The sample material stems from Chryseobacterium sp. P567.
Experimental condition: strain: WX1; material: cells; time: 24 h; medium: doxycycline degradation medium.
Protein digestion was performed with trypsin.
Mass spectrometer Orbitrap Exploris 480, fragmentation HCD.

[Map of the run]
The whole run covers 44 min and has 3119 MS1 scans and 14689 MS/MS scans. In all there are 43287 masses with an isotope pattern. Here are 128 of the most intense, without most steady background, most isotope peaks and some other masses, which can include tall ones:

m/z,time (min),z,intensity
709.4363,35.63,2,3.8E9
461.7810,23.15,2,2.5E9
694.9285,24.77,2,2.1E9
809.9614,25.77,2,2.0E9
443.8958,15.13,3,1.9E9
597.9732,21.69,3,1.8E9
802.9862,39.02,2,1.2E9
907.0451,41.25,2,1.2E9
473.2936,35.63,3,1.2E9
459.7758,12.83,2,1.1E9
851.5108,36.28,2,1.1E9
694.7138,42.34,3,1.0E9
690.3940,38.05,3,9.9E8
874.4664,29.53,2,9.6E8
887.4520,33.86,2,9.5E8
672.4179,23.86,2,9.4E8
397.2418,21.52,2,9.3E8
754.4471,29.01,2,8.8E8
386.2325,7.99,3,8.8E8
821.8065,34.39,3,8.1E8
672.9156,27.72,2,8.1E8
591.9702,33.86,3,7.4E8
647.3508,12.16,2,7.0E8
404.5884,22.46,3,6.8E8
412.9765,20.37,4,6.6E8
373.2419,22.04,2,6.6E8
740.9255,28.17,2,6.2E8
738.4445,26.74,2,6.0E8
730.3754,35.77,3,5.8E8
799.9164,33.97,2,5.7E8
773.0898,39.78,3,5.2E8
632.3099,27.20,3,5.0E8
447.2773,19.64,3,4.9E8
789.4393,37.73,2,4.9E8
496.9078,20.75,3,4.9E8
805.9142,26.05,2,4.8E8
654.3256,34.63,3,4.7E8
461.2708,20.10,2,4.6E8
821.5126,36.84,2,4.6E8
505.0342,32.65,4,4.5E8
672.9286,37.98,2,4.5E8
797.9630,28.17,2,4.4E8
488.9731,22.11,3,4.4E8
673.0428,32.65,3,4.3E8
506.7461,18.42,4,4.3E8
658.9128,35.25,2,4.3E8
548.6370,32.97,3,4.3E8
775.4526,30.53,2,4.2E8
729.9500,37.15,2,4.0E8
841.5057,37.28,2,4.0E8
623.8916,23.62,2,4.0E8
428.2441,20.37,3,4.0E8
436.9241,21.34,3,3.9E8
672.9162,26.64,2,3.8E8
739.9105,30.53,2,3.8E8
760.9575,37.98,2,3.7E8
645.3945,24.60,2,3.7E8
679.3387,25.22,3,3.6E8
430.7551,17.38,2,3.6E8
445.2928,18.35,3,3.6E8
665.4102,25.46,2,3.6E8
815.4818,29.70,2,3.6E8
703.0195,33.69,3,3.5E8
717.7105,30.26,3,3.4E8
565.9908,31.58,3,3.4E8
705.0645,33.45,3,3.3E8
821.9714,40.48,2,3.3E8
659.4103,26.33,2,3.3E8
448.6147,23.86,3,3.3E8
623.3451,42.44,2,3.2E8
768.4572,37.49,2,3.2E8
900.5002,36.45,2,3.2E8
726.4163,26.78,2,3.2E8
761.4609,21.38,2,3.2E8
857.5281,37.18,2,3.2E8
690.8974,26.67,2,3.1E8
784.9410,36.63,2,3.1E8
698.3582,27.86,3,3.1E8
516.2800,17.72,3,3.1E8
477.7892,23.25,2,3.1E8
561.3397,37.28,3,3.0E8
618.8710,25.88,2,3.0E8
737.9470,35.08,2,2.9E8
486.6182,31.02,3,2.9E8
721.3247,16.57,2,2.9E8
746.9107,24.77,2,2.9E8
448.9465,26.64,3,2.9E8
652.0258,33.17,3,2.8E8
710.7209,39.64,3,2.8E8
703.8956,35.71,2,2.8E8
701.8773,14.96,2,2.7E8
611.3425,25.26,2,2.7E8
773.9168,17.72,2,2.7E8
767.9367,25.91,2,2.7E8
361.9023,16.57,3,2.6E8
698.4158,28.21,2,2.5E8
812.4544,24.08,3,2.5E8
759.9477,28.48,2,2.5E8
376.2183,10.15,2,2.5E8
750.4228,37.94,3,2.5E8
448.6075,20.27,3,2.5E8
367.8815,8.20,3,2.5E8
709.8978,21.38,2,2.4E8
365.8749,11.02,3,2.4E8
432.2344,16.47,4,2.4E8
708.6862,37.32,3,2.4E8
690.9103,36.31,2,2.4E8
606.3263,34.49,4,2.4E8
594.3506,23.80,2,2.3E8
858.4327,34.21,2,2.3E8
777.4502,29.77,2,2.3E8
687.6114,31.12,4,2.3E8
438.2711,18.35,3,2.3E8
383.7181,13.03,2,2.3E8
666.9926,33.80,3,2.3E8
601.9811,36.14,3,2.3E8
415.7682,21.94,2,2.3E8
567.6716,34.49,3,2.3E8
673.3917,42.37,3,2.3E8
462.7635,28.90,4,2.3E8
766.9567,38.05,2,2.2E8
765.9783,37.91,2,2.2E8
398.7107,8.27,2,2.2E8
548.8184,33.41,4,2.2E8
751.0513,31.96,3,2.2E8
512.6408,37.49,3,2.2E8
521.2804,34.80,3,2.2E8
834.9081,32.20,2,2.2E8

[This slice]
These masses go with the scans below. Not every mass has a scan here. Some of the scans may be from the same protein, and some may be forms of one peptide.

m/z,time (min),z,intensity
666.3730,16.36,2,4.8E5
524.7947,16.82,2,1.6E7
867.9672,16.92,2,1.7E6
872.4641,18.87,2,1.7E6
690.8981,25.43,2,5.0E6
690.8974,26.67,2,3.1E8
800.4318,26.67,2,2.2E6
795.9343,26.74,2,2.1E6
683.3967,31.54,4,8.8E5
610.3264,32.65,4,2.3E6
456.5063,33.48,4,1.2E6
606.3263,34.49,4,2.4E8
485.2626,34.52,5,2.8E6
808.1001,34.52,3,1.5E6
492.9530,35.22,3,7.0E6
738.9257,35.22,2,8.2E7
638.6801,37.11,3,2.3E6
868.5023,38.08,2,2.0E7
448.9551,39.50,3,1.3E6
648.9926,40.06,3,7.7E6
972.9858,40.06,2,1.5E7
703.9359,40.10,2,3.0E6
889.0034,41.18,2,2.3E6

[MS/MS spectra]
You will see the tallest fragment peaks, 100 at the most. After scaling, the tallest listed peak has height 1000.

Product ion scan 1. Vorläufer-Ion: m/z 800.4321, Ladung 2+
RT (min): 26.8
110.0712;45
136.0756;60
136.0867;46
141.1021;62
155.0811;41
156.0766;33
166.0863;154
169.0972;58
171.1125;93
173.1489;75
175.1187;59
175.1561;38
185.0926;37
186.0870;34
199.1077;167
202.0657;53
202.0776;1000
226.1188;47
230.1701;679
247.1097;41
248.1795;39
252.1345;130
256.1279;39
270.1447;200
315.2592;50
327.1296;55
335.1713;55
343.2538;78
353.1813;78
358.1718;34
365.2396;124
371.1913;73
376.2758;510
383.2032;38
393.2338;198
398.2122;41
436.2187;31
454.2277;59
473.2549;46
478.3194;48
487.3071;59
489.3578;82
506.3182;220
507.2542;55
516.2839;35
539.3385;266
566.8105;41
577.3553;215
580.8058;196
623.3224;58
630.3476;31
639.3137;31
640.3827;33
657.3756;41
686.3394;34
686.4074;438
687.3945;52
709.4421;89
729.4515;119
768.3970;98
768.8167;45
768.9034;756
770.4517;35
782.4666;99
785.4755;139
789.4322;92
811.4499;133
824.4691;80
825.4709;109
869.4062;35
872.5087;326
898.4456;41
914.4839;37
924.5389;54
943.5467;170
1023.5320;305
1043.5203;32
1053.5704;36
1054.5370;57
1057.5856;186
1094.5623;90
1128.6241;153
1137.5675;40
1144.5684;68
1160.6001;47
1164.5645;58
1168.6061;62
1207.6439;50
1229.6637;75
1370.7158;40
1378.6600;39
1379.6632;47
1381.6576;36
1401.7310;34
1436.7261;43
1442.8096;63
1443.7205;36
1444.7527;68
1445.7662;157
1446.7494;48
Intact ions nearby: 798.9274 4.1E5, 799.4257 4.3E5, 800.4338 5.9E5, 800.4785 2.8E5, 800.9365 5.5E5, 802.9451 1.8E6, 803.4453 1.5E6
Fragment ions: 376.2758 (y1); 539.3385 (y2); 686.4074 (y3); 785.4755 (y4); 872.5087 (y5); 943.5467 (y6); 1057.5856 (y7); 1128.6241 (y8); 1229.6637 (y9); 199.1077 (b2); 270.1447 (b3); 371.1913 (b4); 252.1345 (b3-H2O); 353.1813 (b4-H2O); 454.2277 (b5-H2O); 639.3137 (b7-H2O); 1043.5203 (b11-H2O); 171.1125 (a2); 358.1718 (internal-TANA); 136.0756 (Y immonium); 230.1701 (intact tag)
Best hit: TPATTANASVFYK(tmt) (0.99)
Source protein: TonB-dependent receptor (EU348_06490, A0A411DKF5, Chryseobacterium indologenes)

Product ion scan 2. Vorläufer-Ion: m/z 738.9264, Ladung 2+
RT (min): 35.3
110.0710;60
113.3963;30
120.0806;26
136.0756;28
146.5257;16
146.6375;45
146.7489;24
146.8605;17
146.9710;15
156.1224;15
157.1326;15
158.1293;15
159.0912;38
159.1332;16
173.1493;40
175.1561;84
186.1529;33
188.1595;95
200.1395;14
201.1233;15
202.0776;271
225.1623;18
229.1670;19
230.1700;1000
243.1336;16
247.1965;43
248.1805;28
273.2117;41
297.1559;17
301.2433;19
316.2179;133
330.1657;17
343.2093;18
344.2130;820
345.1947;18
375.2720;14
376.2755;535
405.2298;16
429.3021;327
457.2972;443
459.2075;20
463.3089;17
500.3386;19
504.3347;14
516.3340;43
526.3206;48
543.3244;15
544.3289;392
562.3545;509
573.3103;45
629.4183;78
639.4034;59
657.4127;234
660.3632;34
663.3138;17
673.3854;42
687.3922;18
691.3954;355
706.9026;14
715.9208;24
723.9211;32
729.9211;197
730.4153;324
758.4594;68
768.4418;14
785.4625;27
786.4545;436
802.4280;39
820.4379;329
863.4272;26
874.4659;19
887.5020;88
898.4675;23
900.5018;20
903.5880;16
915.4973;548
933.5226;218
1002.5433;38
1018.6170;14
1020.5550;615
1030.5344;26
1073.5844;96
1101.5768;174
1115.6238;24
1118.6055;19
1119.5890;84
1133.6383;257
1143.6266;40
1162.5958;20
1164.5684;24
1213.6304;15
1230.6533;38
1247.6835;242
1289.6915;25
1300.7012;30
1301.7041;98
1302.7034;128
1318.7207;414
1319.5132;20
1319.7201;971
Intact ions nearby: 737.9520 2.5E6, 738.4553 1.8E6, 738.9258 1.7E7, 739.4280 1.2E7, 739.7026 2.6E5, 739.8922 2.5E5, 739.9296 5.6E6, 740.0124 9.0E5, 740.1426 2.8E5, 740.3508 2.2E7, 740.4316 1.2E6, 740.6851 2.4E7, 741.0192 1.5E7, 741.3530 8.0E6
Fragment ions: 376.2755 (y1); 562.3545 (y2); 691.3954 (y3); 820.4379 (y4); 933.5226 (y5); 1020.5550 (y6); 1133.6383 (y7); 344.2130 (b1); 457.2972 (b2); 544.3289 (b3); 657.4127 (b4); 786.4545 (b5); 915.4973 (b6); 1101.5768 (b7); 673.3854 (y3-H2O); 802.4280 (y4-H2O); 1002.5433 (y6-H2O); 1115.6238 (y7-H2O); 526.3206 (b3-H2O); 639.4034 (b4-H2O); 768.4418 (b5-H2O); 898.4675 (b6-NH3); 316.2179 (a1); 429.3021 (a2); 516.3340 (a3); 629.4183 (a4); 758.4594 (a5); 887.5020 (a6); 1073.5844 (a7); 729.9211 (precursor-H2O^2); 730.4153 (precursor-NH3^2); 201.1233 (internal-IS); 243.1336 (internal-LE); 330.1657 (internal-SLE); 459.2075 (internal-SLEE); 159.0912 (W immonium); 230.1700 (intact tag)
Best hit: (tmt)-NISLEEWK(tmt) (0.99)
Source protein: GTPase HflX (hflX, A0A411DRP4, Chryseobacterium indologenes)

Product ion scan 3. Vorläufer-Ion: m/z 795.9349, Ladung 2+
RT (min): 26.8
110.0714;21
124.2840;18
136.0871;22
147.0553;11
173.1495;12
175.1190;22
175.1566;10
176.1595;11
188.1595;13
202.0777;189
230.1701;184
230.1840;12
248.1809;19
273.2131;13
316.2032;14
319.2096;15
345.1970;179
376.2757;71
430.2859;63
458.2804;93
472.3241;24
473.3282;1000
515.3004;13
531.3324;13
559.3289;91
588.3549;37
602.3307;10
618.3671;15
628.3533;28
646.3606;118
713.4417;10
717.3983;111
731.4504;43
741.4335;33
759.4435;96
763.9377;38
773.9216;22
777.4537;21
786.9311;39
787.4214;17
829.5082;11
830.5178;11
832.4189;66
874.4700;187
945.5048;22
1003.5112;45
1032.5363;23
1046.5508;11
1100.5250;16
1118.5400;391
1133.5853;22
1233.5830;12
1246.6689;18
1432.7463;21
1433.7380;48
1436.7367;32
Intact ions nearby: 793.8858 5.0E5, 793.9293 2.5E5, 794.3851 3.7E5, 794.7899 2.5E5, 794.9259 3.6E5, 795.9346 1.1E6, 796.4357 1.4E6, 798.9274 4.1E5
Fragment ions: 376.2757 (y1); 473.3282 (y2); 588.3549 (y3); 717.3983 (y4); 832.4189 (y5); 945.5048 (y6); 1032.5363 (y7); 1133.5853 (y8); 1246.6689 (y9); 345.1970 (b1); 458.2804 (b2); 559.3289 (b3); 646.3606 (b4); 759.4435 (b5); 874.4700 (b6); 1003.5112 (b7); 1118.5400 (b8); 628.3533 (b4-H2O); 741.4335 (b5-H2O); 1100.5250 (b8-H2O); 430.2859 (a2); 531.3324 (a3); 618.3671 (a4); 731.4504 (a5); 786.9311 (precursor-H2O^2); 787.4214 (precursor-NH3^2); 230.1701 (intact tag)
Best hit: (tmt)-DITSLN(deam)EDPK(tmt) (0.50); alternatively (tmt)-DLTSLN(deam)EDPK(tmt) (0.50)
The I/L forms fit the peaks equally well.
Source protein: SusD/RagB family nutrient-binding outer membrane lipoprotein (EU348_06270, A0A411DKC1, Chryseobacterium indologenes)

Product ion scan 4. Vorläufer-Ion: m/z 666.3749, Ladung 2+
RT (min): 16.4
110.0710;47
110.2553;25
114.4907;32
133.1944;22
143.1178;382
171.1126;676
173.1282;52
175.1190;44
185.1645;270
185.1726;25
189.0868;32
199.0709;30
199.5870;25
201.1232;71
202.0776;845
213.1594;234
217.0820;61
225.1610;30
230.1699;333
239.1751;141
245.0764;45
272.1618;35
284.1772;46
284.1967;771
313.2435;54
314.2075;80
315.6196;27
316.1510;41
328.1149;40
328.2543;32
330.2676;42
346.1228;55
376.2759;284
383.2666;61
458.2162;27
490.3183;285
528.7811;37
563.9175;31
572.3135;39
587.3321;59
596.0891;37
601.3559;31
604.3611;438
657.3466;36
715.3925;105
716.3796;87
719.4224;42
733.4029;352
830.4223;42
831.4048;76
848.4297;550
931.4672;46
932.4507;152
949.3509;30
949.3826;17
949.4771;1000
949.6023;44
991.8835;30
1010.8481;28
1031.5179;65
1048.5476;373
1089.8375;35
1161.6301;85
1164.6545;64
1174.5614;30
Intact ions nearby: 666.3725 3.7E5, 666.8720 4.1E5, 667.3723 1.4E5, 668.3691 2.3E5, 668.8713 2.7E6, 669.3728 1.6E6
Fragment ions: 376.2759 (y1); 490.3183 (y2); 604.3611 (y3); 733.4029 (y4); 848.4297 (y5); 949.4771 (y6); 1048.5476 (y7); 1161.6301 (y8); 171.1126 (b2); 284.1967 (b3); 383.2666 (b4); 587.3321 (y3-NH3); 715.3925 (y4-H2O); 716.3796 (y4-NH3); 830.4223 (y5-H2O); 831.4048 (y5-NH3); 931.4672 (y6-H2O); 932.4507 (y6-NH3); 1031.5179 (y7-NH3); 572.3135 (y8-H2O^2); 143.1178 (a2); 173.1282 (internal-VT-CO); 185.1645 (internal-VI-CO); 189.0868 (internal-TD-CO); 199.0709 (internal-TD-H2O); 201.1232 (internal-VT); 213.1594 (internal-VI); 217.0820 (internal-TD); 245.0764 (internal-DE); 314.2075 (internal-IVT); 316.1510 (internal-VTD); 328.1149 (internal-TDE-H2O); 346.1228 (internal-TDE); 230.1699 (intact tag)
Best hit: AVIVTDENNK(tmt) (0.99)
Source protein: Thiol peroxidase (tpx, A0A411DM60, Chryseobacterium indologenes)

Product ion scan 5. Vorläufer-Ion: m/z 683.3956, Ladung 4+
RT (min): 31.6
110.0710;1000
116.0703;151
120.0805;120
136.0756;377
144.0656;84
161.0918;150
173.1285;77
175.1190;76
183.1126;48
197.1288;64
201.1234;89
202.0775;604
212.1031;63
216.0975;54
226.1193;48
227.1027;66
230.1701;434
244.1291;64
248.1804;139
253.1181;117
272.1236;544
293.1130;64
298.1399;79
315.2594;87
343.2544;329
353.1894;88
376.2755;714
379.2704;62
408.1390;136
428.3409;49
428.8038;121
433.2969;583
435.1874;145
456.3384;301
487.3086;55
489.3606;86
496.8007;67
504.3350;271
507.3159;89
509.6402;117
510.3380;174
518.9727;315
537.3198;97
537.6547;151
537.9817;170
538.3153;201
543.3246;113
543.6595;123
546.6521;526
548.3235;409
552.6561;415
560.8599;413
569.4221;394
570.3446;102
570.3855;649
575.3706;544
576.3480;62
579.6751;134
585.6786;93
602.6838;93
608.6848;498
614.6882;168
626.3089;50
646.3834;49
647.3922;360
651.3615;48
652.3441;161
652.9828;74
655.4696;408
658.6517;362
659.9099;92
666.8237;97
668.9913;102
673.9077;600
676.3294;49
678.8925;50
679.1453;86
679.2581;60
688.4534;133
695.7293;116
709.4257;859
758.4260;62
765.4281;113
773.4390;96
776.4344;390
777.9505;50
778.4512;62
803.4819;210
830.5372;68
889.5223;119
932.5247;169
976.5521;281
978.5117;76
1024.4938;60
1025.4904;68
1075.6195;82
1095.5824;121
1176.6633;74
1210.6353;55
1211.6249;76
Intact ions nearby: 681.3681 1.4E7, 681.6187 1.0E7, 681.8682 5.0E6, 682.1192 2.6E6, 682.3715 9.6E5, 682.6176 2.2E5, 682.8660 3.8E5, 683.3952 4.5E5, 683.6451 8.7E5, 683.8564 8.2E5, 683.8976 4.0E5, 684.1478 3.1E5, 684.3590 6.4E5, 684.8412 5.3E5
Fragment ions: 376.2755 (y1); 433.2969 (y2); 548.3235 (y3); 647.3922 (y4); 776.4344 (y5); 889.5223 (y6); 976.5521 (y7); 1075.6195 (y8); 538.3153 (y8^2); 1176.6633 (y9); 379.2704 (b3^2); 428.8038 (b4^2); 510.3380 (b5^2); 560.8599 (b6^2); 673.9077 (b8^2); 709.4257 (b9^2); 777.9505 (b10^2); 518.9727 (b10^3); 552.6561 (b11^3); 585.6786 (b12^3); 614.6882 (b13^3); 758.4260 (y5-H2O); 978.5117 (y16-H2O^2); 678.8925 (precursor-H2O^4); 679.1453 (precursor-NH3^4); 173.1285 (internal-TV-CO); 183.1126 (internal-TV-H2O); 201.1234 (internal-TV); 227.1027 (internal-PE); 272.1236 (internal-VDG); 298.1399 (internal-PEA); 110.0710 (H immonium); 136.0756 (Y immonium); 230.1701 (intact tag); 778.4512 (b10^2+i)
Best hit: (tmt)-K(tmt)GLVYTPEAHTVSIEVDGK(tmt) (0.99)
Source protein: Large ribosomal subunit protein bL25 (rplY, A0A1Z3W7D0, Chryseobacterium indologenes)

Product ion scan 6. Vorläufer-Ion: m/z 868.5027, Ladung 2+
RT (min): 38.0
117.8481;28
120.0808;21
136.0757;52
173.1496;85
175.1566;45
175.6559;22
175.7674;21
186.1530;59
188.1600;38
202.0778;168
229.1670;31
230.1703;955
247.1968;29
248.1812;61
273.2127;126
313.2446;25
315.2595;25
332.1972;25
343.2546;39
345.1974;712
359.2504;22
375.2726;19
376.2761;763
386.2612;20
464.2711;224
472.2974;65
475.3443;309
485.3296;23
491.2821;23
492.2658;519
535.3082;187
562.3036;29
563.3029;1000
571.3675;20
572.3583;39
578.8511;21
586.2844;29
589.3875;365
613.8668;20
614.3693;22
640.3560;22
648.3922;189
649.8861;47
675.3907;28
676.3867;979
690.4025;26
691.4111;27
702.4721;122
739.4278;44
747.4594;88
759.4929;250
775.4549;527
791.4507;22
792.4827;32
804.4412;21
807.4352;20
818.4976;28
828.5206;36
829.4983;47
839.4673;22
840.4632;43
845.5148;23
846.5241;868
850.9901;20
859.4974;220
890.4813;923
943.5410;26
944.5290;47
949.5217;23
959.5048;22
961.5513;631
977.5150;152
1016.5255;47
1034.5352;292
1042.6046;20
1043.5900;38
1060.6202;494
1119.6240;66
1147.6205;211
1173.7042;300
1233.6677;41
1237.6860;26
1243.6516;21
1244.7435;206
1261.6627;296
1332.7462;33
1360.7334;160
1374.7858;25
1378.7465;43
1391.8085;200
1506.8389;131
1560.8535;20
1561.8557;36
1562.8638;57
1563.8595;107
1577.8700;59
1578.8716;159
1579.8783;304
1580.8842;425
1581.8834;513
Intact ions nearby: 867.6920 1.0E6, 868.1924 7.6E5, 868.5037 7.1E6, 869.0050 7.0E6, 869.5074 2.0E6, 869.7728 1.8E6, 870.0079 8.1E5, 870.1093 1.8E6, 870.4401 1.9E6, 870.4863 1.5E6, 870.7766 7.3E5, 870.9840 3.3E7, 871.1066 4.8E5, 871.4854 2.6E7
Fragment ions: 376.2761 (y1); 475.3443 (y2); 589.3875 (y3); 702.4721 (y4); 759.4929 (y5); 846.5241 (y6); 961.5513 (y7); 1060.6202 (y8); 1173.7042 (y9); 1244.7435 (y10); 1391.8085 (y11); 345.1974 (b1); 492.2658 (b2); 563.3029 (b3); 676.3867 (b4); 775.4549 (b5); 890.4813 (b6); 977.5150 (b7); 1034.5352 (b8); 1147.6205 (b9); 1261.6627 (b10); 1360.7334 (b11); 359.2504 (y1-NH3); 572.3583 (y3-NH3); 828.5206 (y6-H2O); 829.4983 (y6-NH3); 943.5410 (y7-H2O); 944.5290 (y7-NH3); 1042.6046 (y8-H2O); 1043.5900 (y8-NH3); 613.8668 (y10-H2O^2); 1374.7858 (y11-NH3); 959.5048 (b7-H2O); 1016.5255 (b8-H2O); 1243.6516 (b10-H2O); 464.2711 (a2); 535.3082 (a3); 648.3922 (a4); 747.4594 (a5); 949.5217 (a7); 1119.6240 (a9); 1233.6677 (a10); 859.4974 (precursor-H2O^2); 332.1972 (internal-FAL); 120.0808 (F immonium); 230.1703 (intact tag); 614.3693 (y10-H2O^2+i)
Best hit: (tmt)-DFALVDSGLNVK(tmt) (0.99)
Source protein: Thiol peroxidase (tpx, A0A411DM60, Chryseobacterium indologenes)

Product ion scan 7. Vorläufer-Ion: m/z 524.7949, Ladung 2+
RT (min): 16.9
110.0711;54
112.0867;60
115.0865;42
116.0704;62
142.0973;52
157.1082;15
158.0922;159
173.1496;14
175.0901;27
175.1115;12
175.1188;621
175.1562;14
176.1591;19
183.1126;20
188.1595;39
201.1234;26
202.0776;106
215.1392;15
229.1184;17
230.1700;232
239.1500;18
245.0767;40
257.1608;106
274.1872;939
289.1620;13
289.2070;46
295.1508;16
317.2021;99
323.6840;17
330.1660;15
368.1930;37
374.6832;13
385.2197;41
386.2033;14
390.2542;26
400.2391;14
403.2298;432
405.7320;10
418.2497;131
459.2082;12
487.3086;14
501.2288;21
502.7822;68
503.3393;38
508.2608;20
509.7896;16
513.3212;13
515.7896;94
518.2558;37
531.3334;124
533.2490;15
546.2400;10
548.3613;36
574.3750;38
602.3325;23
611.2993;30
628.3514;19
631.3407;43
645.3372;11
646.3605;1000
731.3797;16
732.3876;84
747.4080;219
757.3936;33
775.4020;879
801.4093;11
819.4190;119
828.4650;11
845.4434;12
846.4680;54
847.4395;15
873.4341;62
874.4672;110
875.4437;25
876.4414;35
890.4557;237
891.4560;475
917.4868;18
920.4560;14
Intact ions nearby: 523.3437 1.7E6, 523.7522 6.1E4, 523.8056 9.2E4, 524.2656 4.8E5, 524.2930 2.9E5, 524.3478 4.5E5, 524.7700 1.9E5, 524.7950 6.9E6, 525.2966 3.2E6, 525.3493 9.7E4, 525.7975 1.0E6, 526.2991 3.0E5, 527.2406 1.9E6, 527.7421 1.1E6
Fragment ions: 175.1188 (y1); 274.1872 (y2); 403.2298 (y3); 518.2558 (y4); 631.3407 (y5); 732.3876 (y6); 317.2021 (b1); 418.2497 (b2); 531.3334 (b3); 646.3605 (b4); 775.4020 (b5); 874.4672 (b6); 157.1082 (y1-H2O); 158.0922 (y1-NH3); 257.1608 (y2-NH3); 385.2197 (y3-H2O); 386.2033 (y3-NH3); 501.2288 (y4-NH3); 400.2391 (b2-H2O); 513.3212 (b3-H2O); 628.3514 (b4-H2O); 757.3936 (b5-H2O); 289.2070 (a1); 390.2542 (a2); 503.3393 (a3); 747.4080 (a5); 515.7896 (precursor-H2O^2); 201.1234 (internal-LD-CO); 215.1392 (internal-TL); 229.1184 (internal-LD); 245.0767 (internal-DE); 330.1660 (internal-TLD); 459.2082 (internal-TLDE); 112.0867 (R-NH3 immonium); 230.1700 (intact tag)
Best hit: (tmt)-STLDEVR (0.99)
Source protein: GTPase HflX (hflX, A0A411DRP4, Chryseobacterium indologenes)

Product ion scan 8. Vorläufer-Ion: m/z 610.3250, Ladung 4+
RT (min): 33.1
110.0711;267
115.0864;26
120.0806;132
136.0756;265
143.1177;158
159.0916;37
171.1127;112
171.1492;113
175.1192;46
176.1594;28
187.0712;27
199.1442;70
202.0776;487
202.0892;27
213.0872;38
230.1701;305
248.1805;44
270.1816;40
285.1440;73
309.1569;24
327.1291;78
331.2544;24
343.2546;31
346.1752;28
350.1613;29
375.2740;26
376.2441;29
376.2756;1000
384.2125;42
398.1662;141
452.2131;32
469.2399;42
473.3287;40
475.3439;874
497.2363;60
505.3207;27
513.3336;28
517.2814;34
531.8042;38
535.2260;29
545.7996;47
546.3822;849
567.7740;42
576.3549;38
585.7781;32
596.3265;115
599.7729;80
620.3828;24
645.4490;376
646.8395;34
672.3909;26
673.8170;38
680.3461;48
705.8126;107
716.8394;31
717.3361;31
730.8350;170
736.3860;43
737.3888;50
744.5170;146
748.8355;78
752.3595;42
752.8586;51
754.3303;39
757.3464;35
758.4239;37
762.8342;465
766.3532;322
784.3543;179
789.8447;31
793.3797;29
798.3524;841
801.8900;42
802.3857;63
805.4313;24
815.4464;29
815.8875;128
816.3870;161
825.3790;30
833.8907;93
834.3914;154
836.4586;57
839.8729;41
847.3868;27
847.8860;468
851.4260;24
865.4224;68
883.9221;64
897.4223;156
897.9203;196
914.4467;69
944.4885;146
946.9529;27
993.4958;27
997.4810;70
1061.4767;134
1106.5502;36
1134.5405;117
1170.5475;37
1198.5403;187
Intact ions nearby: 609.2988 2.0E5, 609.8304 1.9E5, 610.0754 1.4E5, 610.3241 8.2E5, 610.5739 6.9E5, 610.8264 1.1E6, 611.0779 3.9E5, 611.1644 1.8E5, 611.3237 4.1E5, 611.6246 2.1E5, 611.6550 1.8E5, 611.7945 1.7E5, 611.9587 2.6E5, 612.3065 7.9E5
Fragment ions: 376.2756 (y1); 475.3439 (y2); 546.3822 (y3); 645.4490 (y4); 744.5170 (y5); 836.4586 (y13^2); 517.2814 (b3); 680.3461 (b4); 914.4467 (b6); 1061.4767 (b7); 1198.5403 (b8); 599.7729 (b8^2); 705.8126 (b10^2); 762.8342 (b11^2); 798.3524 (b12^2); 847.8860 (b13^2); 897.4223 (b14^2); 946.9529 (b15^2); 997.4810 (b7-CH4SO); 1134.5405 (b8-CH4SO); 789.8447 (b12-NH3^2); 1170.5475 (a8); 143.1177 (internal-AV-CO); 171.1127 (internal-AV); 171.1492 (internal-VV-CO); 187.0712 (internal-EG); 199.1442 (internal-VV); 213.0872 (internal-PD); 270.1816 (internal-AVV); 327.1291 (internal-PDN); 398.1662 (internal-PDNA); 497.2363 (internal-PDNAV); 110.0711 (H immonium); 120.0806 (F immonium); 136.0756 (Y immonium); 230.1701 (intact tag); 897.9203 (b14^2+i)
Best hit: (tmt)-TEGYSFM(ox)HPDNAVVVAVK(tmt) (0.99)
Source protein: Large ribosomal subunit protein bL25 (rplY, A0A1Z3W7D0, Chryseobacterium indologenes)

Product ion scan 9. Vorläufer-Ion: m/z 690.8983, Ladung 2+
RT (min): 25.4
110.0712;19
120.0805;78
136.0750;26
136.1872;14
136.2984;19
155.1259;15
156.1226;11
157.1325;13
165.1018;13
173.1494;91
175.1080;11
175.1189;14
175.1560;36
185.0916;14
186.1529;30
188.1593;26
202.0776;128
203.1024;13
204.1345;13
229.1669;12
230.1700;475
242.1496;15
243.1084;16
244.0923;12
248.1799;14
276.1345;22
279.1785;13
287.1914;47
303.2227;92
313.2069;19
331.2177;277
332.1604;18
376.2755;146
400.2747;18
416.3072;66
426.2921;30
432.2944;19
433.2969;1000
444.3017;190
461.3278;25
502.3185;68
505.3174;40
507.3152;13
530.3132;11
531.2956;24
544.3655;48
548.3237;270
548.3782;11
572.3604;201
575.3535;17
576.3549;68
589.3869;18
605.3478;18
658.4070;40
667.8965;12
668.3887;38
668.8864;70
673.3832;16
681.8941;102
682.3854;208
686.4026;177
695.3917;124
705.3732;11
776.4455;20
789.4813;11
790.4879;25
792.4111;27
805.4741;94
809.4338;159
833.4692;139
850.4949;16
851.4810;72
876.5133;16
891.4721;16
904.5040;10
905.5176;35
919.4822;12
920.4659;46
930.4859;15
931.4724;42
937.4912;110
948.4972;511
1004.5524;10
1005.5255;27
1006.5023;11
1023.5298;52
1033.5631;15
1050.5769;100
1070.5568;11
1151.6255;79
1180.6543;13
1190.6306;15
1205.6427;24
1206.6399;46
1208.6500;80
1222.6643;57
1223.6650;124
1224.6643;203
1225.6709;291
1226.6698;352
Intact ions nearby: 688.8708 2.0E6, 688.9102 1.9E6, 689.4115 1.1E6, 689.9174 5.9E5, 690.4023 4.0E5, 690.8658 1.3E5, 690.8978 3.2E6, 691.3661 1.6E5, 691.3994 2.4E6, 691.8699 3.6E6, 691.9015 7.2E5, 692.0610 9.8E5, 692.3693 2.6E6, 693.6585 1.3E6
Fragment ions: 376.2755 (y1); 433.2969 (y2); 548.3237 (y3); 695.3917 (y4); 809.4338 (y5); 937.4912 (y6); 1050.5769 (y7); 331.2177 (b1); 444.3017 (b2); 572.3604 (b3); 686.4026 (b4); 833.4692 (b5); 948.4972 (b6); 1005.5255 (b7); 530.3132 (y3-H2O); 531.2956 (y3-NH3); 792.4111 (y5-NH3); 919.4822 (y6-H2O); 920.4659 (y6-NH3); 426.2921 (b2-H2O); 668.3887 (b4-H2O); 930.4859 (b6-H2O); 931.4724 (b6-NH3); 303.2227 (a1); 416.3072 (a2); 544.3655 (a3); 658.4070 (a4); 805.4741 (a5); 681.8941 (precursor-H2O^2); 682.3854 (precursor-NH3^2); 242.1496 (internal-LQ); 243.1084 (internal-QN); 120.0805 (F immonium); 230.1700 (intact tag)
Best hit: (tmt)-TLQNFDGK(tmt) (0.99)
Source protein: Thiol peroxidase (tpx, A0A411DM60, Chryseobacterium indologenes)

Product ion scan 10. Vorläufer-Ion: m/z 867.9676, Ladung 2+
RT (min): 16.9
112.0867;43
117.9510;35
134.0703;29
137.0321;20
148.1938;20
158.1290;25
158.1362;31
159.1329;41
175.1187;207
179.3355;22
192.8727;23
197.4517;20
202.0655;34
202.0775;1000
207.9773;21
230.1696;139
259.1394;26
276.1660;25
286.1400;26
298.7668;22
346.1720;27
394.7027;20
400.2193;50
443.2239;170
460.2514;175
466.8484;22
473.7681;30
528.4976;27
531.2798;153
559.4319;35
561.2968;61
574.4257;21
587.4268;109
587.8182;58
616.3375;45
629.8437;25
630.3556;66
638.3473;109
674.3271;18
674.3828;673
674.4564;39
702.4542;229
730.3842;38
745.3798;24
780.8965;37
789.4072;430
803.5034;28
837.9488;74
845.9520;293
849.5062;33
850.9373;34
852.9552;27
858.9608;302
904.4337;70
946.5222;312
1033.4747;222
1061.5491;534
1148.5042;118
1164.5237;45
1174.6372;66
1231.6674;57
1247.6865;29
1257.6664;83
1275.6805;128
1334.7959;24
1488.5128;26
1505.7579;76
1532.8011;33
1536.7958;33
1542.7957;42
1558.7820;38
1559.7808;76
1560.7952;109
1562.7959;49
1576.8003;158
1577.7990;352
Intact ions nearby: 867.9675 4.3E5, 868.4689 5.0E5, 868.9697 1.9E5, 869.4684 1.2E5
Fragment ions: 175.1187 (y1); 276.1660 (y2); 460.2514 (y4); 561.2968 (y5); 674.3828 (y6); 789.4072 (y7); 904.4337 (y8); 1033.4747 (y9); 1148.5042 (y10); 587.4268 (b1); 702.4542 (b2); 946.5222 (b4); 1061.5491 (b5); 531.2798 (b5^2); 1174.6372 (b6); 587.8182 (b6^2); 1275.6805 (b7); 638.3473 (b7^2); 730.3842 (b9^2); 259.1394 (y2-NH3); 346.1720 (y3-NH3); 443.2239 (y4-NH3); 1257.6664 (b7-H2O); 1542.7957 (b10-H2O); 559.4319 (a1); 674.4564 (a2); 803.5034 (a3); 1247.6865 (a7); 858.9608 (precursor-H2O^2); 286.1400 (internal-TPS); 112.0867 (R-NH3 immonium); 230.1696 (intact tag)
Best hit: (tmt)-K(tmt)DEDDLTPSTR (0.99)
Source protein: GTPase HflX (hflX, A0A411DRP4, Chryseobacterium indologenes)

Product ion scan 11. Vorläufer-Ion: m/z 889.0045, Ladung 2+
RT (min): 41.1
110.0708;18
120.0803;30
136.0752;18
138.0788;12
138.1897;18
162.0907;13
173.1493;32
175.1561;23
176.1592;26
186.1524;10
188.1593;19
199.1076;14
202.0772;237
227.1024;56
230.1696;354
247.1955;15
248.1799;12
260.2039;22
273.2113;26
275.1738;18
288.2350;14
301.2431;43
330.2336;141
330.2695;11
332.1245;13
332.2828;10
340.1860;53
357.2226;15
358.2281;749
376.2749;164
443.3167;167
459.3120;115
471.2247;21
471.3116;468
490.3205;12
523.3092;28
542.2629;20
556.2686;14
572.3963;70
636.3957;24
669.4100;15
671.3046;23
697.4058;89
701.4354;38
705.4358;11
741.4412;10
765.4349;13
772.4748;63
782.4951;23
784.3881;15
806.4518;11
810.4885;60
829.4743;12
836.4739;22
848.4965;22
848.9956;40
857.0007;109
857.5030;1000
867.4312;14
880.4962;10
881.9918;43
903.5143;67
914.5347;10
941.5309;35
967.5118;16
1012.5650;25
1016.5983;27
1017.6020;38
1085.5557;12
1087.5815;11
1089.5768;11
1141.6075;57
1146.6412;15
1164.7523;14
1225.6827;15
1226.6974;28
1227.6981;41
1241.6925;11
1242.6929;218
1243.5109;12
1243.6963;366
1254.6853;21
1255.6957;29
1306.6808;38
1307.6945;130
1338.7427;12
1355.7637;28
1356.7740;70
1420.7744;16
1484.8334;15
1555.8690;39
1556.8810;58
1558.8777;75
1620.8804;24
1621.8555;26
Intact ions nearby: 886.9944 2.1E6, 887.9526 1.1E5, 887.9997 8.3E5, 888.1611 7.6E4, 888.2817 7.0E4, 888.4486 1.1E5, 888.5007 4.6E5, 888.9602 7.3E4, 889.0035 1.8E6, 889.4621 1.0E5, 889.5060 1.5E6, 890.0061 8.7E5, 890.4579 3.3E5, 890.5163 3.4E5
Fragment ions: 376.2749 (y1); 523.3092 (y2); 636.3957 (y3); 765.4349 (y4); 836.4739 (y5); 967.5118 (y6); 1306.6808 (y9); 358.2281 (b1); 471.3116 (b2); 697.4058 (b4); 810.4885 (b5); 941.5309 (b6); 1012.5650 (b7); 1141.6075 (b8); 1254.6853 (b9); 459.3120 (y2-CH4SO); 572.3963 (y3-CH4SO); 701.4354 (y4-CH4SO); 772.4748 (y5-CH4SO); 903.5143 (y6-CH4SO); 1016.5983 (y7-CH4SO); 1242.6929 (y9-CH4SO); 330.2336 (a1); 443.3167 (a2); 669.4100 (a4); 782.4951 (a5); 1226.6974 (a9); 857.0007 (precursor-CH4SO^2); 332.1245 (internal-MAE); 340.1860 (internal-IPE); 471.2247 (internal-PEIM); 542.2629 (internal-PEIMA); 671.3046 (internal-PEIMAE); 230.1696 (intact tag); 1227.6981 (a9+i); 1255.6957 (b9+i)
Best hit: (tmt)-QIPEIMAEIM(ox)K(tmt) (0.99)
Source protein: DUF4136 domain-containing protein (EG352_09660, A0A1Z3W945, Chryseobacterium indologenes)

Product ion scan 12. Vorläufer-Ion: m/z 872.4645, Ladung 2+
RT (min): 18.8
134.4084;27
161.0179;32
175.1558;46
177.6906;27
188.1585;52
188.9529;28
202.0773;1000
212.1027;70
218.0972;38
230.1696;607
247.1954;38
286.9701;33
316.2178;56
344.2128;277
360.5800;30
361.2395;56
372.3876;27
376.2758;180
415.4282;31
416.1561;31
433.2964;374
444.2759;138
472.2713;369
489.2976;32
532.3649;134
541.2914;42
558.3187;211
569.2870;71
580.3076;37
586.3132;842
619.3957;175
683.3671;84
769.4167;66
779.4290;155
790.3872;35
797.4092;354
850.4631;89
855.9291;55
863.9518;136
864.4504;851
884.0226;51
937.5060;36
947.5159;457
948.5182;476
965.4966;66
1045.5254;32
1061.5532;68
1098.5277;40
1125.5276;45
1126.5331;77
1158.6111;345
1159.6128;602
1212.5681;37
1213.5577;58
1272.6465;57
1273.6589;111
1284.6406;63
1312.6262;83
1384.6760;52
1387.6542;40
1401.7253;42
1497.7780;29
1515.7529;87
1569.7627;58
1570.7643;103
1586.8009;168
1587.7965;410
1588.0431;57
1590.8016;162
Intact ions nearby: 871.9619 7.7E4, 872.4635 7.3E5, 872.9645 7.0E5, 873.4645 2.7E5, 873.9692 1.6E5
Fragment ions: 376.2758 (y1); 433.2964 (y2); 532.3649 (y3); 619.3957 (y4); 779.4290 (y5); 850.4631 (y6); 947.5159 (y7); 1061.5532 (y8); 1158.6111 (y9); 1272.6465 (y10); 344.2128 (b1); 472.2713 (b2); 586.3132 (b3); 683.3671 (b4); 797.4092 (b5); 965.4966 (b7); 1125.5276 (b8); 1212.5681 (b9); 569.2870 (b3-NH3); 316.2178 (a1); 444.2759 (a2); 558.3187 (a3); 769.4167 (a5); 937.5060 (a7); 863.9518 (precursor-NH3^2); 212.1027 (internal-NP); 416.1561 (internal-PAC(cam)S); 230.1696 (intact tag); 948.5182 (y7+i)
Best hit: (tmt)-NQNPNPAC(cam)SVGK(tmt) (0.99)
Source protein: Rrf2 family transcriptional regulator (EG352_19490, A0A1Z3W894, Chryseobacterium indologenes)

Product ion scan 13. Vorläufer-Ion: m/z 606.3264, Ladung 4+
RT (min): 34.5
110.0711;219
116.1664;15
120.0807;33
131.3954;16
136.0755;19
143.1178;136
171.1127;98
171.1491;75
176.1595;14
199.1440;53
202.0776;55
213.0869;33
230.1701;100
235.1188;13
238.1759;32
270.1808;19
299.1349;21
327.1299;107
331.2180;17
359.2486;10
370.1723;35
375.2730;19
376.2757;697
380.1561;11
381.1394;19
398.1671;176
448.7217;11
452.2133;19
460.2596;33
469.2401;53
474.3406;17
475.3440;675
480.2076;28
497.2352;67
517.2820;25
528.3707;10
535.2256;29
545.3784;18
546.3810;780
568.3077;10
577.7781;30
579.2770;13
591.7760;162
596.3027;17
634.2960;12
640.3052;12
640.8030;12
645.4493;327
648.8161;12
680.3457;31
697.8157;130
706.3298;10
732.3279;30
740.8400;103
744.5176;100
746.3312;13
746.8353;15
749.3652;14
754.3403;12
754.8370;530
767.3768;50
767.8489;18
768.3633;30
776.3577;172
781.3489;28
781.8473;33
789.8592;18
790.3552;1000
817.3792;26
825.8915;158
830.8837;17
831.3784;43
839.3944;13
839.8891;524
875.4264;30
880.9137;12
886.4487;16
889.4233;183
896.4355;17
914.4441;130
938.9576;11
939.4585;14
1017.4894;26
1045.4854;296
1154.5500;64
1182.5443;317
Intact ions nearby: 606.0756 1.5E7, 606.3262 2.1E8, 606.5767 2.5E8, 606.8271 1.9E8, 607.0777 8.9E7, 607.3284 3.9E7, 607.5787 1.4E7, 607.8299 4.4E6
Compared with scan 8, the neutral mass is about 15.99 Da lighter. Shared peaks include scan 8's b3, b4, b6, y1, y2, y3, y4 and y5. Shifted by that mass, divided by the ion's charge: that scan's b7 to 1045.4854, b8 to 1182.5443, b8^2 to 591.7760, b10^2 to 697.8157, b11^2 to 754.8370.
Fragment ions: 376.2757 (y1); 475.3440 (y2); 238.1759 (y2^2); 546.3810 (y3); 645.4493 (y4); 744.5176 (y5); 331.2180 (b1); 460.2596 (b2); 517.2820 (b3); 680.3457 (b4); 767.3768 (b5); 914.4441 (b6); 1045.4854 (b7); 1182.5443 (b8); 591.7760 (b8^2); 640.3052 (b9^2); 697.8157 (b10^2); 754.8370 (b11^2); 790.3552 (b12^2); 839.8891 (b13^2); 889.4233 (b14^2); 938.9576 (b15^2); 359.2486 (y1-NH3); 528.3707 (y3-H2O); 749.3652 (b5-H2O); 896.4355 (b6-H2O); 746.3312 (b11-NH3^2); 781.3489 (b12-H2O^2); 781.8473 (b12-NH3^2); 830.8837 (b13-H2O^2); 831.3784 (b13-NH3^2); 880.9137 (b14-NH3^2); 886.4487 (a6); 1017.4894 (a7); 1154.5500 (a8); 143.1178 (internal-AV-CO); 171.1127 (internal-AV); 171.1491 (internal-VV-CO); 199.1440 (internal-VV); 213.0869 (internal-PD); 235.1188 (internal-HP); 270.1808 (internal-AVV); 327.1299 (internal-PDN); 398.1671 (internal-PDNA); 497.2352 (internal-PDNAV); 596.3027 (internal-PDNAVV); 110.0711 (H immonium); 120.0807 (F immonium); 136.0755 (Y immonium); 230.1701 (intact tag); 640.8030 (b9^2+i); 746.8353 (b11-NH3^2+i); 939.4585 (b15^2+i)
Best hit: (tmt)-TEGYSFMHPDNAVVVAVK(tmt) (0.99)
Source protein: Large ribosomal subunit protein bL25 (rplY, A0A1Z3W7D0, Chryseobacterium indologenes)

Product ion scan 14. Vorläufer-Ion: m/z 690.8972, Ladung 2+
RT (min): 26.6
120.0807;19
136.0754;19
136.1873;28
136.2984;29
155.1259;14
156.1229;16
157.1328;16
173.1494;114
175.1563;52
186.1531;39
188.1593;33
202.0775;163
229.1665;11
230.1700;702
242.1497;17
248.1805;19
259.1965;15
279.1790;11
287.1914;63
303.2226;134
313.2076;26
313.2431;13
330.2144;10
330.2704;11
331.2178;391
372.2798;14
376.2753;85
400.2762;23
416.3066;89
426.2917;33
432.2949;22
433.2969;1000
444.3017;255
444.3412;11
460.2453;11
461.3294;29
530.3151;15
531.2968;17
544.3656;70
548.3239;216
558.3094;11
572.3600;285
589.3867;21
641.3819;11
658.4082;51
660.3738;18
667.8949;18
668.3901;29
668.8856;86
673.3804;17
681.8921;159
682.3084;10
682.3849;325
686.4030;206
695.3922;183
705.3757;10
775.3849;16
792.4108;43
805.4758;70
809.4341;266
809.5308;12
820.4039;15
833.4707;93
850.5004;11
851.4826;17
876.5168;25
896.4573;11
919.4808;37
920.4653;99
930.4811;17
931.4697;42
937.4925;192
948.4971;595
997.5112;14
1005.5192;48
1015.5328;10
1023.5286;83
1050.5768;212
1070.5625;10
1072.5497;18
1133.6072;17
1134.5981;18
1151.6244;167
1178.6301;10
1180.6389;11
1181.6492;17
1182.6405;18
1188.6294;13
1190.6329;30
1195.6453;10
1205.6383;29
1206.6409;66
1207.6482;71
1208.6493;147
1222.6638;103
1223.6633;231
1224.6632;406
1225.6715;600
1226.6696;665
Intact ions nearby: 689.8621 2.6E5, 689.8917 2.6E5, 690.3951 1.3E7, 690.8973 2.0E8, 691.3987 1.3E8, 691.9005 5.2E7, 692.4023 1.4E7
The same precursor as scan 9. Recurring here: scan 9's b7, y1, y2, y3, y4, y5, y6 and y7.
Fragment ions: 376.2753 (y1); 433.2969 (y2); 548.3239 (y3); 695.3922 (y4); 809.4341 (y5); 937.4925 (y6); 1050.5768 (y7); 331.2178 (b1); 444.3017 (b2); 572.3600 (b3); 686.4030 (b4); 833.4707 (b5); 948.4971 (b6); 1005.5192 (b7); 530.3151 (y3-H2O); 531.2968 (y3-NH3); 792.4108 (y5-NH3); 919.4808 (y6-H2O); 920.4653 (y6-NH3); 460.2453 (y6-H2O^2); 426.2917 (b2-H2O); 668.3901 (b4-H2O); 930.4811 (b6-H2O); 931.4697 (b6-NH3); 303.2226 (a1); 416.3066 (a2); 544.3656 (a3); 658.4082 (a4); 805.4758 (a5); 681.8921 (precursor-H2O^2); 682.3849 (precursor-NH3^2); 242.1497 (internal-LQ); 120.0807 (F immonium); 230.1700 (intact tag)
Best hit: (tmt)-TLQNFDGK(tmt) (0.99)
Source protein: Thiol peroxidase (tpx, A0A411DM60, Chryseobacterium indologenes)

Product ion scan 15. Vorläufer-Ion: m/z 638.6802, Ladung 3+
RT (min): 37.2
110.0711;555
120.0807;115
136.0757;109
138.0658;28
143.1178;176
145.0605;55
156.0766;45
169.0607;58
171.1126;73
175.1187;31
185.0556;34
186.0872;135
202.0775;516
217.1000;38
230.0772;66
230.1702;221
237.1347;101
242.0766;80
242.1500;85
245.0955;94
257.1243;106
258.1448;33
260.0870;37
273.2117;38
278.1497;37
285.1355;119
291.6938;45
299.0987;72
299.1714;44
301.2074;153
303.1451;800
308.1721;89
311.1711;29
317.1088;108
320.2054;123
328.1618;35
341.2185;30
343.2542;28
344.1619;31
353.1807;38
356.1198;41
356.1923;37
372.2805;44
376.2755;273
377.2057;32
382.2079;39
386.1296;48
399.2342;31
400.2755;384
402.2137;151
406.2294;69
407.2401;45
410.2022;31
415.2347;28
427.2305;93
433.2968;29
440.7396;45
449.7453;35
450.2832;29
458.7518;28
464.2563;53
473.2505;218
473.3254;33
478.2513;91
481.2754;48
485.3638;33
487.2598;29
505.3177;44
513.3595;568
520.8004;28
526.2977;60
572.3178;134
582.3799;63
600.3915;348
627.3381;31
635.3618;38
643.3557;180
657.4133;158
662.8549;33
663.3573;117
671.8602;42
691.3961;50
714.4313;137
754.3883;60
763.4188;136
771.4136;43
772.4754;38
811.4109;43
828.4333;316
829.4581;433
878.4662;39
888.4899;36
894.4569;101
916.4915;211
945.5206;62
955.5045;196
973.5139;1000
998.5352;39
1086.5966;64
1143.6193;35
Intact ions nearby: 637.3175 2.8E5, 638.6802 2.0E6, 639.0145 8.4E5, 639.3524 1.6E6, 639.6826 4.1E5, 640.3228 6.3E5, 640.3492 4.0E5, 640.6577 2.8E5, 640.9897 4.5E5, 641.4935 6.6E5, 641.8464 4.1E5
Fragment ions: 303.1451 (y2); 402.2137 (y3); 473.2505 (y4); 572.3178 (y5); 643.3557 (y6); 771.4136 (y7); 828.4333 (y8); 998.5352 (y10); 301.2074 (b1); 400.2755 (b2); 513.3595 (b3); 600.3915 (b4); 657.4133 (b5); 714.4313 (b6); 829.4581 (b7); 916.4915 (b8); 973.5139 (b9); 1086.5966 (b10); 1143.6193 (b11); 285.1355 (y2-H2O); 754.3883 (y7-NH3); 811.4109 (y8-NH3); 582.3799 (b4-H2O); 955.5045 (b9-H2O); 273.2117 (a1); 372.2805 (a2); 485.3638 (a3); 945.5206 (a9); 143.1178 (internal-GI-CO); 145.0605 (internal-SG); 171.1126 (internal-GI); 186.0872 (internal-GQ); 230.0772 (internal-GGD); 237.1347 (internal-VH); 242.0766 (internal-GDS-H2O); 242.1500 (internal-AVA); 257.1243 (internal-GQA); 258.1448 (internal-ISG); 260.0870 (internal-GDS); 299.1714 (internal-IGQ); 308.1721 (internal-AVH); 317.1088 (internal-SGGD); 341.2185 (internal-AVAV); 356.1923 (internal-GIGQ); 407.2401 (internal-VAVH); 110.0711 (H immonium); 120.0807 (F immonium); 230.1702 (intact tag)
Best hit: (tmt)-AVISGGDSGIGQAVAVHF (0.99)
Source protein: SDR family oxidoreductase (EU348_09790, A0A411DM69, Chryseobacterium indologenes)

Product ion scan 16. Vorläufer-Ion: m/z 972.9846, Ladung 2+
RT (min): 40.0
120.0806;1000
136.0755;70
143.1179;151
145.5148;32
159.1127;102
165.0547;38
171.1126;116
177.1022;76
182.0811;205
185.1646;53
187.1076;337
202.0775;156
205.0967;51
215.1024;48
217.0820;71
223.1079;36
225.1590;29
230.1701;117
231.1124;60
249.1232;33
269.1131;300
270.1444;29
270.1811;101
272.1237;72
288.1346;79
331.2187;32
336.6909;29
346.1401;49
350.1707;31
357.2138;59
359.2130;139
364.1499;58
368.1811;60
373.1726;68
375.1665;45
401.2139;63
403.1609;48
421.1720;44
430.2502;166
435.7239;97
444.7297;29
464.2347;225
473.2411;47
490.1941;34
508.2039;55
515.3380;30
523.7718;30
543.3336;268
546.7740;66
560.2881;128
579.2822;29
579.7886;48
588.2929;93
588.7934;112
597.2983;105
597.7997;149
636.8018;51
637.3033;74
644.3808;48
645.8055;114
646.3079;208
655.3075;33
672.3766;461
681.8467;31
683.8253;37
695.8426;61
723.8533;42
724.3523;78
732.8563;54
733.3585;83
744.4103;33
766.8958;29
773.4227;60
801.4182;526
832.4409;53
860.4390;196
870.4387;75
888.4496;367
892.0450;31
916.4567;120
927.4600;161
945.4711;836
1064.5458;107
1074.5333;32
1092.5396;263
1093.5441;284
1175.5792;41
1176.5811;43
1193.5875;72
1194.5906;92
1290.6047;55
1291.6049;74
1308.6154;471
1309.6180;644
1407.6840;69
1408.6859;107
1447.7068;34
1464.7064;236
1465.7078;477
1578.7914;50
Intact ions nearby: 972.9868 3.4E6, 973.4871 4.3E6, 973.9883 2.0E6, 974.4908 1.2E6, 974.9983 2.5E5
Fragment ions: 182.0811 (y1); 269.1131 (y2); 368.1811 (y3); 359.2130 (b1); 430.2502 (b2); 543.3336 (b3); 672.3766 (b4); 801.4182 (b5); 888.4496 (b6); 945.4711 (b7); 1092.5396 (b8); 1193.5875 (b9); 1308.6154 (b10); 1407.6840 (b11); 1464.7064 (b12); 350.1707 (y3-H2O); 870.4387 (b6-H2O); 927.4600 (b7-H2O); 1074.5333 (b8-H2O); 1175.5792 (b9-H2O); 1290.6047 (b10-H2O); 331.2187 (a1); 515.3380 (a3); 644.3808 (a4); 773.4227 (a5); 1064.5458 (a8); 143.1179 (internal-GI-CO); 159.1127 (internal-VS-CO); 171.1126 (internal-GI); 177.1022 (internal-GF-CO); 187.1076 (internal-VS); 205.0967 (internal-GF); 215.1024 (internal-DV); 217.0820 (internal-ES); 231.1124 (internal-FT-H2O); 249.1232 (internal-FT); 270.1811 (internal-VGI); 272.1237 (internal-DVG); 346.1401 (internal-FTD-H2O); 357.2138 (internal-GIVS); 364.1499 (internal-FTD); 373.1726 (internal-TDVG); 421.1720 (internal-ESGF); 120.0806 (F immonium); 136.0755 (Y immonium); 230.1701 (intact tag); 1093.5441 (b8+i); 1176.5811 (b9-H2O+i); 1194.5906 (b9+i); 1291.6049 (b10-H2O+i); 1309.6180 (b10+i); 1408.6859 (b11+i)
Best hit: (tmt)-EALEESGFTDVGIVSY (0.99)
Source protein: Delta-aminolevulinic acid dehydratase (hemB, A0A411DJN0, Chryseobacterium indologenes)

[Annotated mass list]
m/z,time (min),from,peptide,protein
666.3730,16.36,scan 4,AVIVTDENNK(tmt),tpx
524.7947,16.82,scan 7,(tmt)-STLDEVR,hflX
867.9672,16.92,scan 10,(tmt)-K(tmt)DEDDLTPSTR,hflX
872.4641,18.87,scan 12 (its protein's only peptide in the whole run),(tmt)-NQNPNPAC(cam)SVGK(tmt),Rrf2 family transcriptional regulator (A0A1Z3W894) (rests on one peptide)
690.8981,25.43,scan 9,(tmt)-TLQNFDGK(tmt),tpx
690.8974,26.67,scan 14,(tmt)-TLQNFDGK(tmt),tpx
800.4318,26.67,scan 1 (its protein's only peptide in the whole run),TPATTANASVFYK(tmt),TonB-dependent receptor (A0A411DKF5) (rests on one peptide)
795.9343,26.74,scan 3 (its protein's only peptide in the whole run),(tmt)-DITSLN(deam)EDPK(tmt) (I or L uncertain),SusD/RagB family nutrient-binding outer membrane lipoprotein (A0A411DKC1) (rests on one peptide)
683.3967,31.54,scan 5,(tmt)-K(tmt)GLVYTPEAHTVSIEVDGK(tmt),rplY
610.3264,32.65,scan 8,(tmt)-TEGYSFM(ox)HPDNAVVVAVK(tmt),rplY
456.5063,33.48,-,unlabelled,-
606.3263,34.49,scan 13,(tmt)-TEGYSFMHPDNAVVVAVK(tmt),rplY
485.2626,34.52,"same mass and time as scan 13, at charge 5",(tmt)-TEGYSFMHPDNAVVVAVK(tmt),rplY
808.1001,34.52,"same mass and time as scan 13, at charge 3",(tmt)-TEGYSFMHPDNAVVVAVK(tmt),rplY
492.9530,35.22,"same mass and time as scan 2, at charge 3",(tmt)-NISLEEWK(tmt),hflX
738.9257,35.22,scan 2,(tmt)-NISLEEWK(tmt),hflX
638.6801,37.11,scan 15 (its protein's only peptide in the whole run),(tmt)-AVISGGDSGIGQAVAVHF,SDR family oxidoreductase (A0A411DM69) (rests on one peptide)
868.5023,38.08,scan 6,(tmt)-DFALVDSGLNVK(tmt),tpx
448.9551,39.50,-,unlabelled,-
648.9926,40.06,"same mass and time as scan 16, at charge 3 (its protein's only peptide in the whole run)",(tmt)-EALEESGFTDVGIVSY,hemB (rests on one peptide)
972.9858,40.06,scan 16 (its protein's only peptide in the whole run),(tmt)-EALEESGFTDVGIVSY,hemB (rests on one peptide)
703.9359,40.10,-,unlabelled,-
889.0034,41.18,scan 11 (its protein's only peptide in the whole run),(tmt)-QIPEIMAEIM(ox)K(tmt),DUF4136 domain-containing protein (A0A1Z3W945) (rests on one peptide)

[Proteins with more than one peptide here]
- Scans 2, 7 and 10: 3 peptides of GTPase HflX (hflX, A0A411DRP4, Chryseobacterium indologenes). These scans cover residues 270-276, 328-338 and 340-347 of its 407 residues.
- Scans 4, 6, 9 and 14: 3 peptides of Thiol peroxidase (tpx, A0A411DM60, Chryseobacterium indologenes). These scans cover residues 27-46 and 133-142 of its 166 residues.
- Scans 5, 8 and 13: 2 peptides of Large ribosomal subunit protein bL25 (rplY, A0A1Z3W7D0, Chryseobacterium indologenes). These scans cover residues 49-67 and 160-177 of its 217 residues.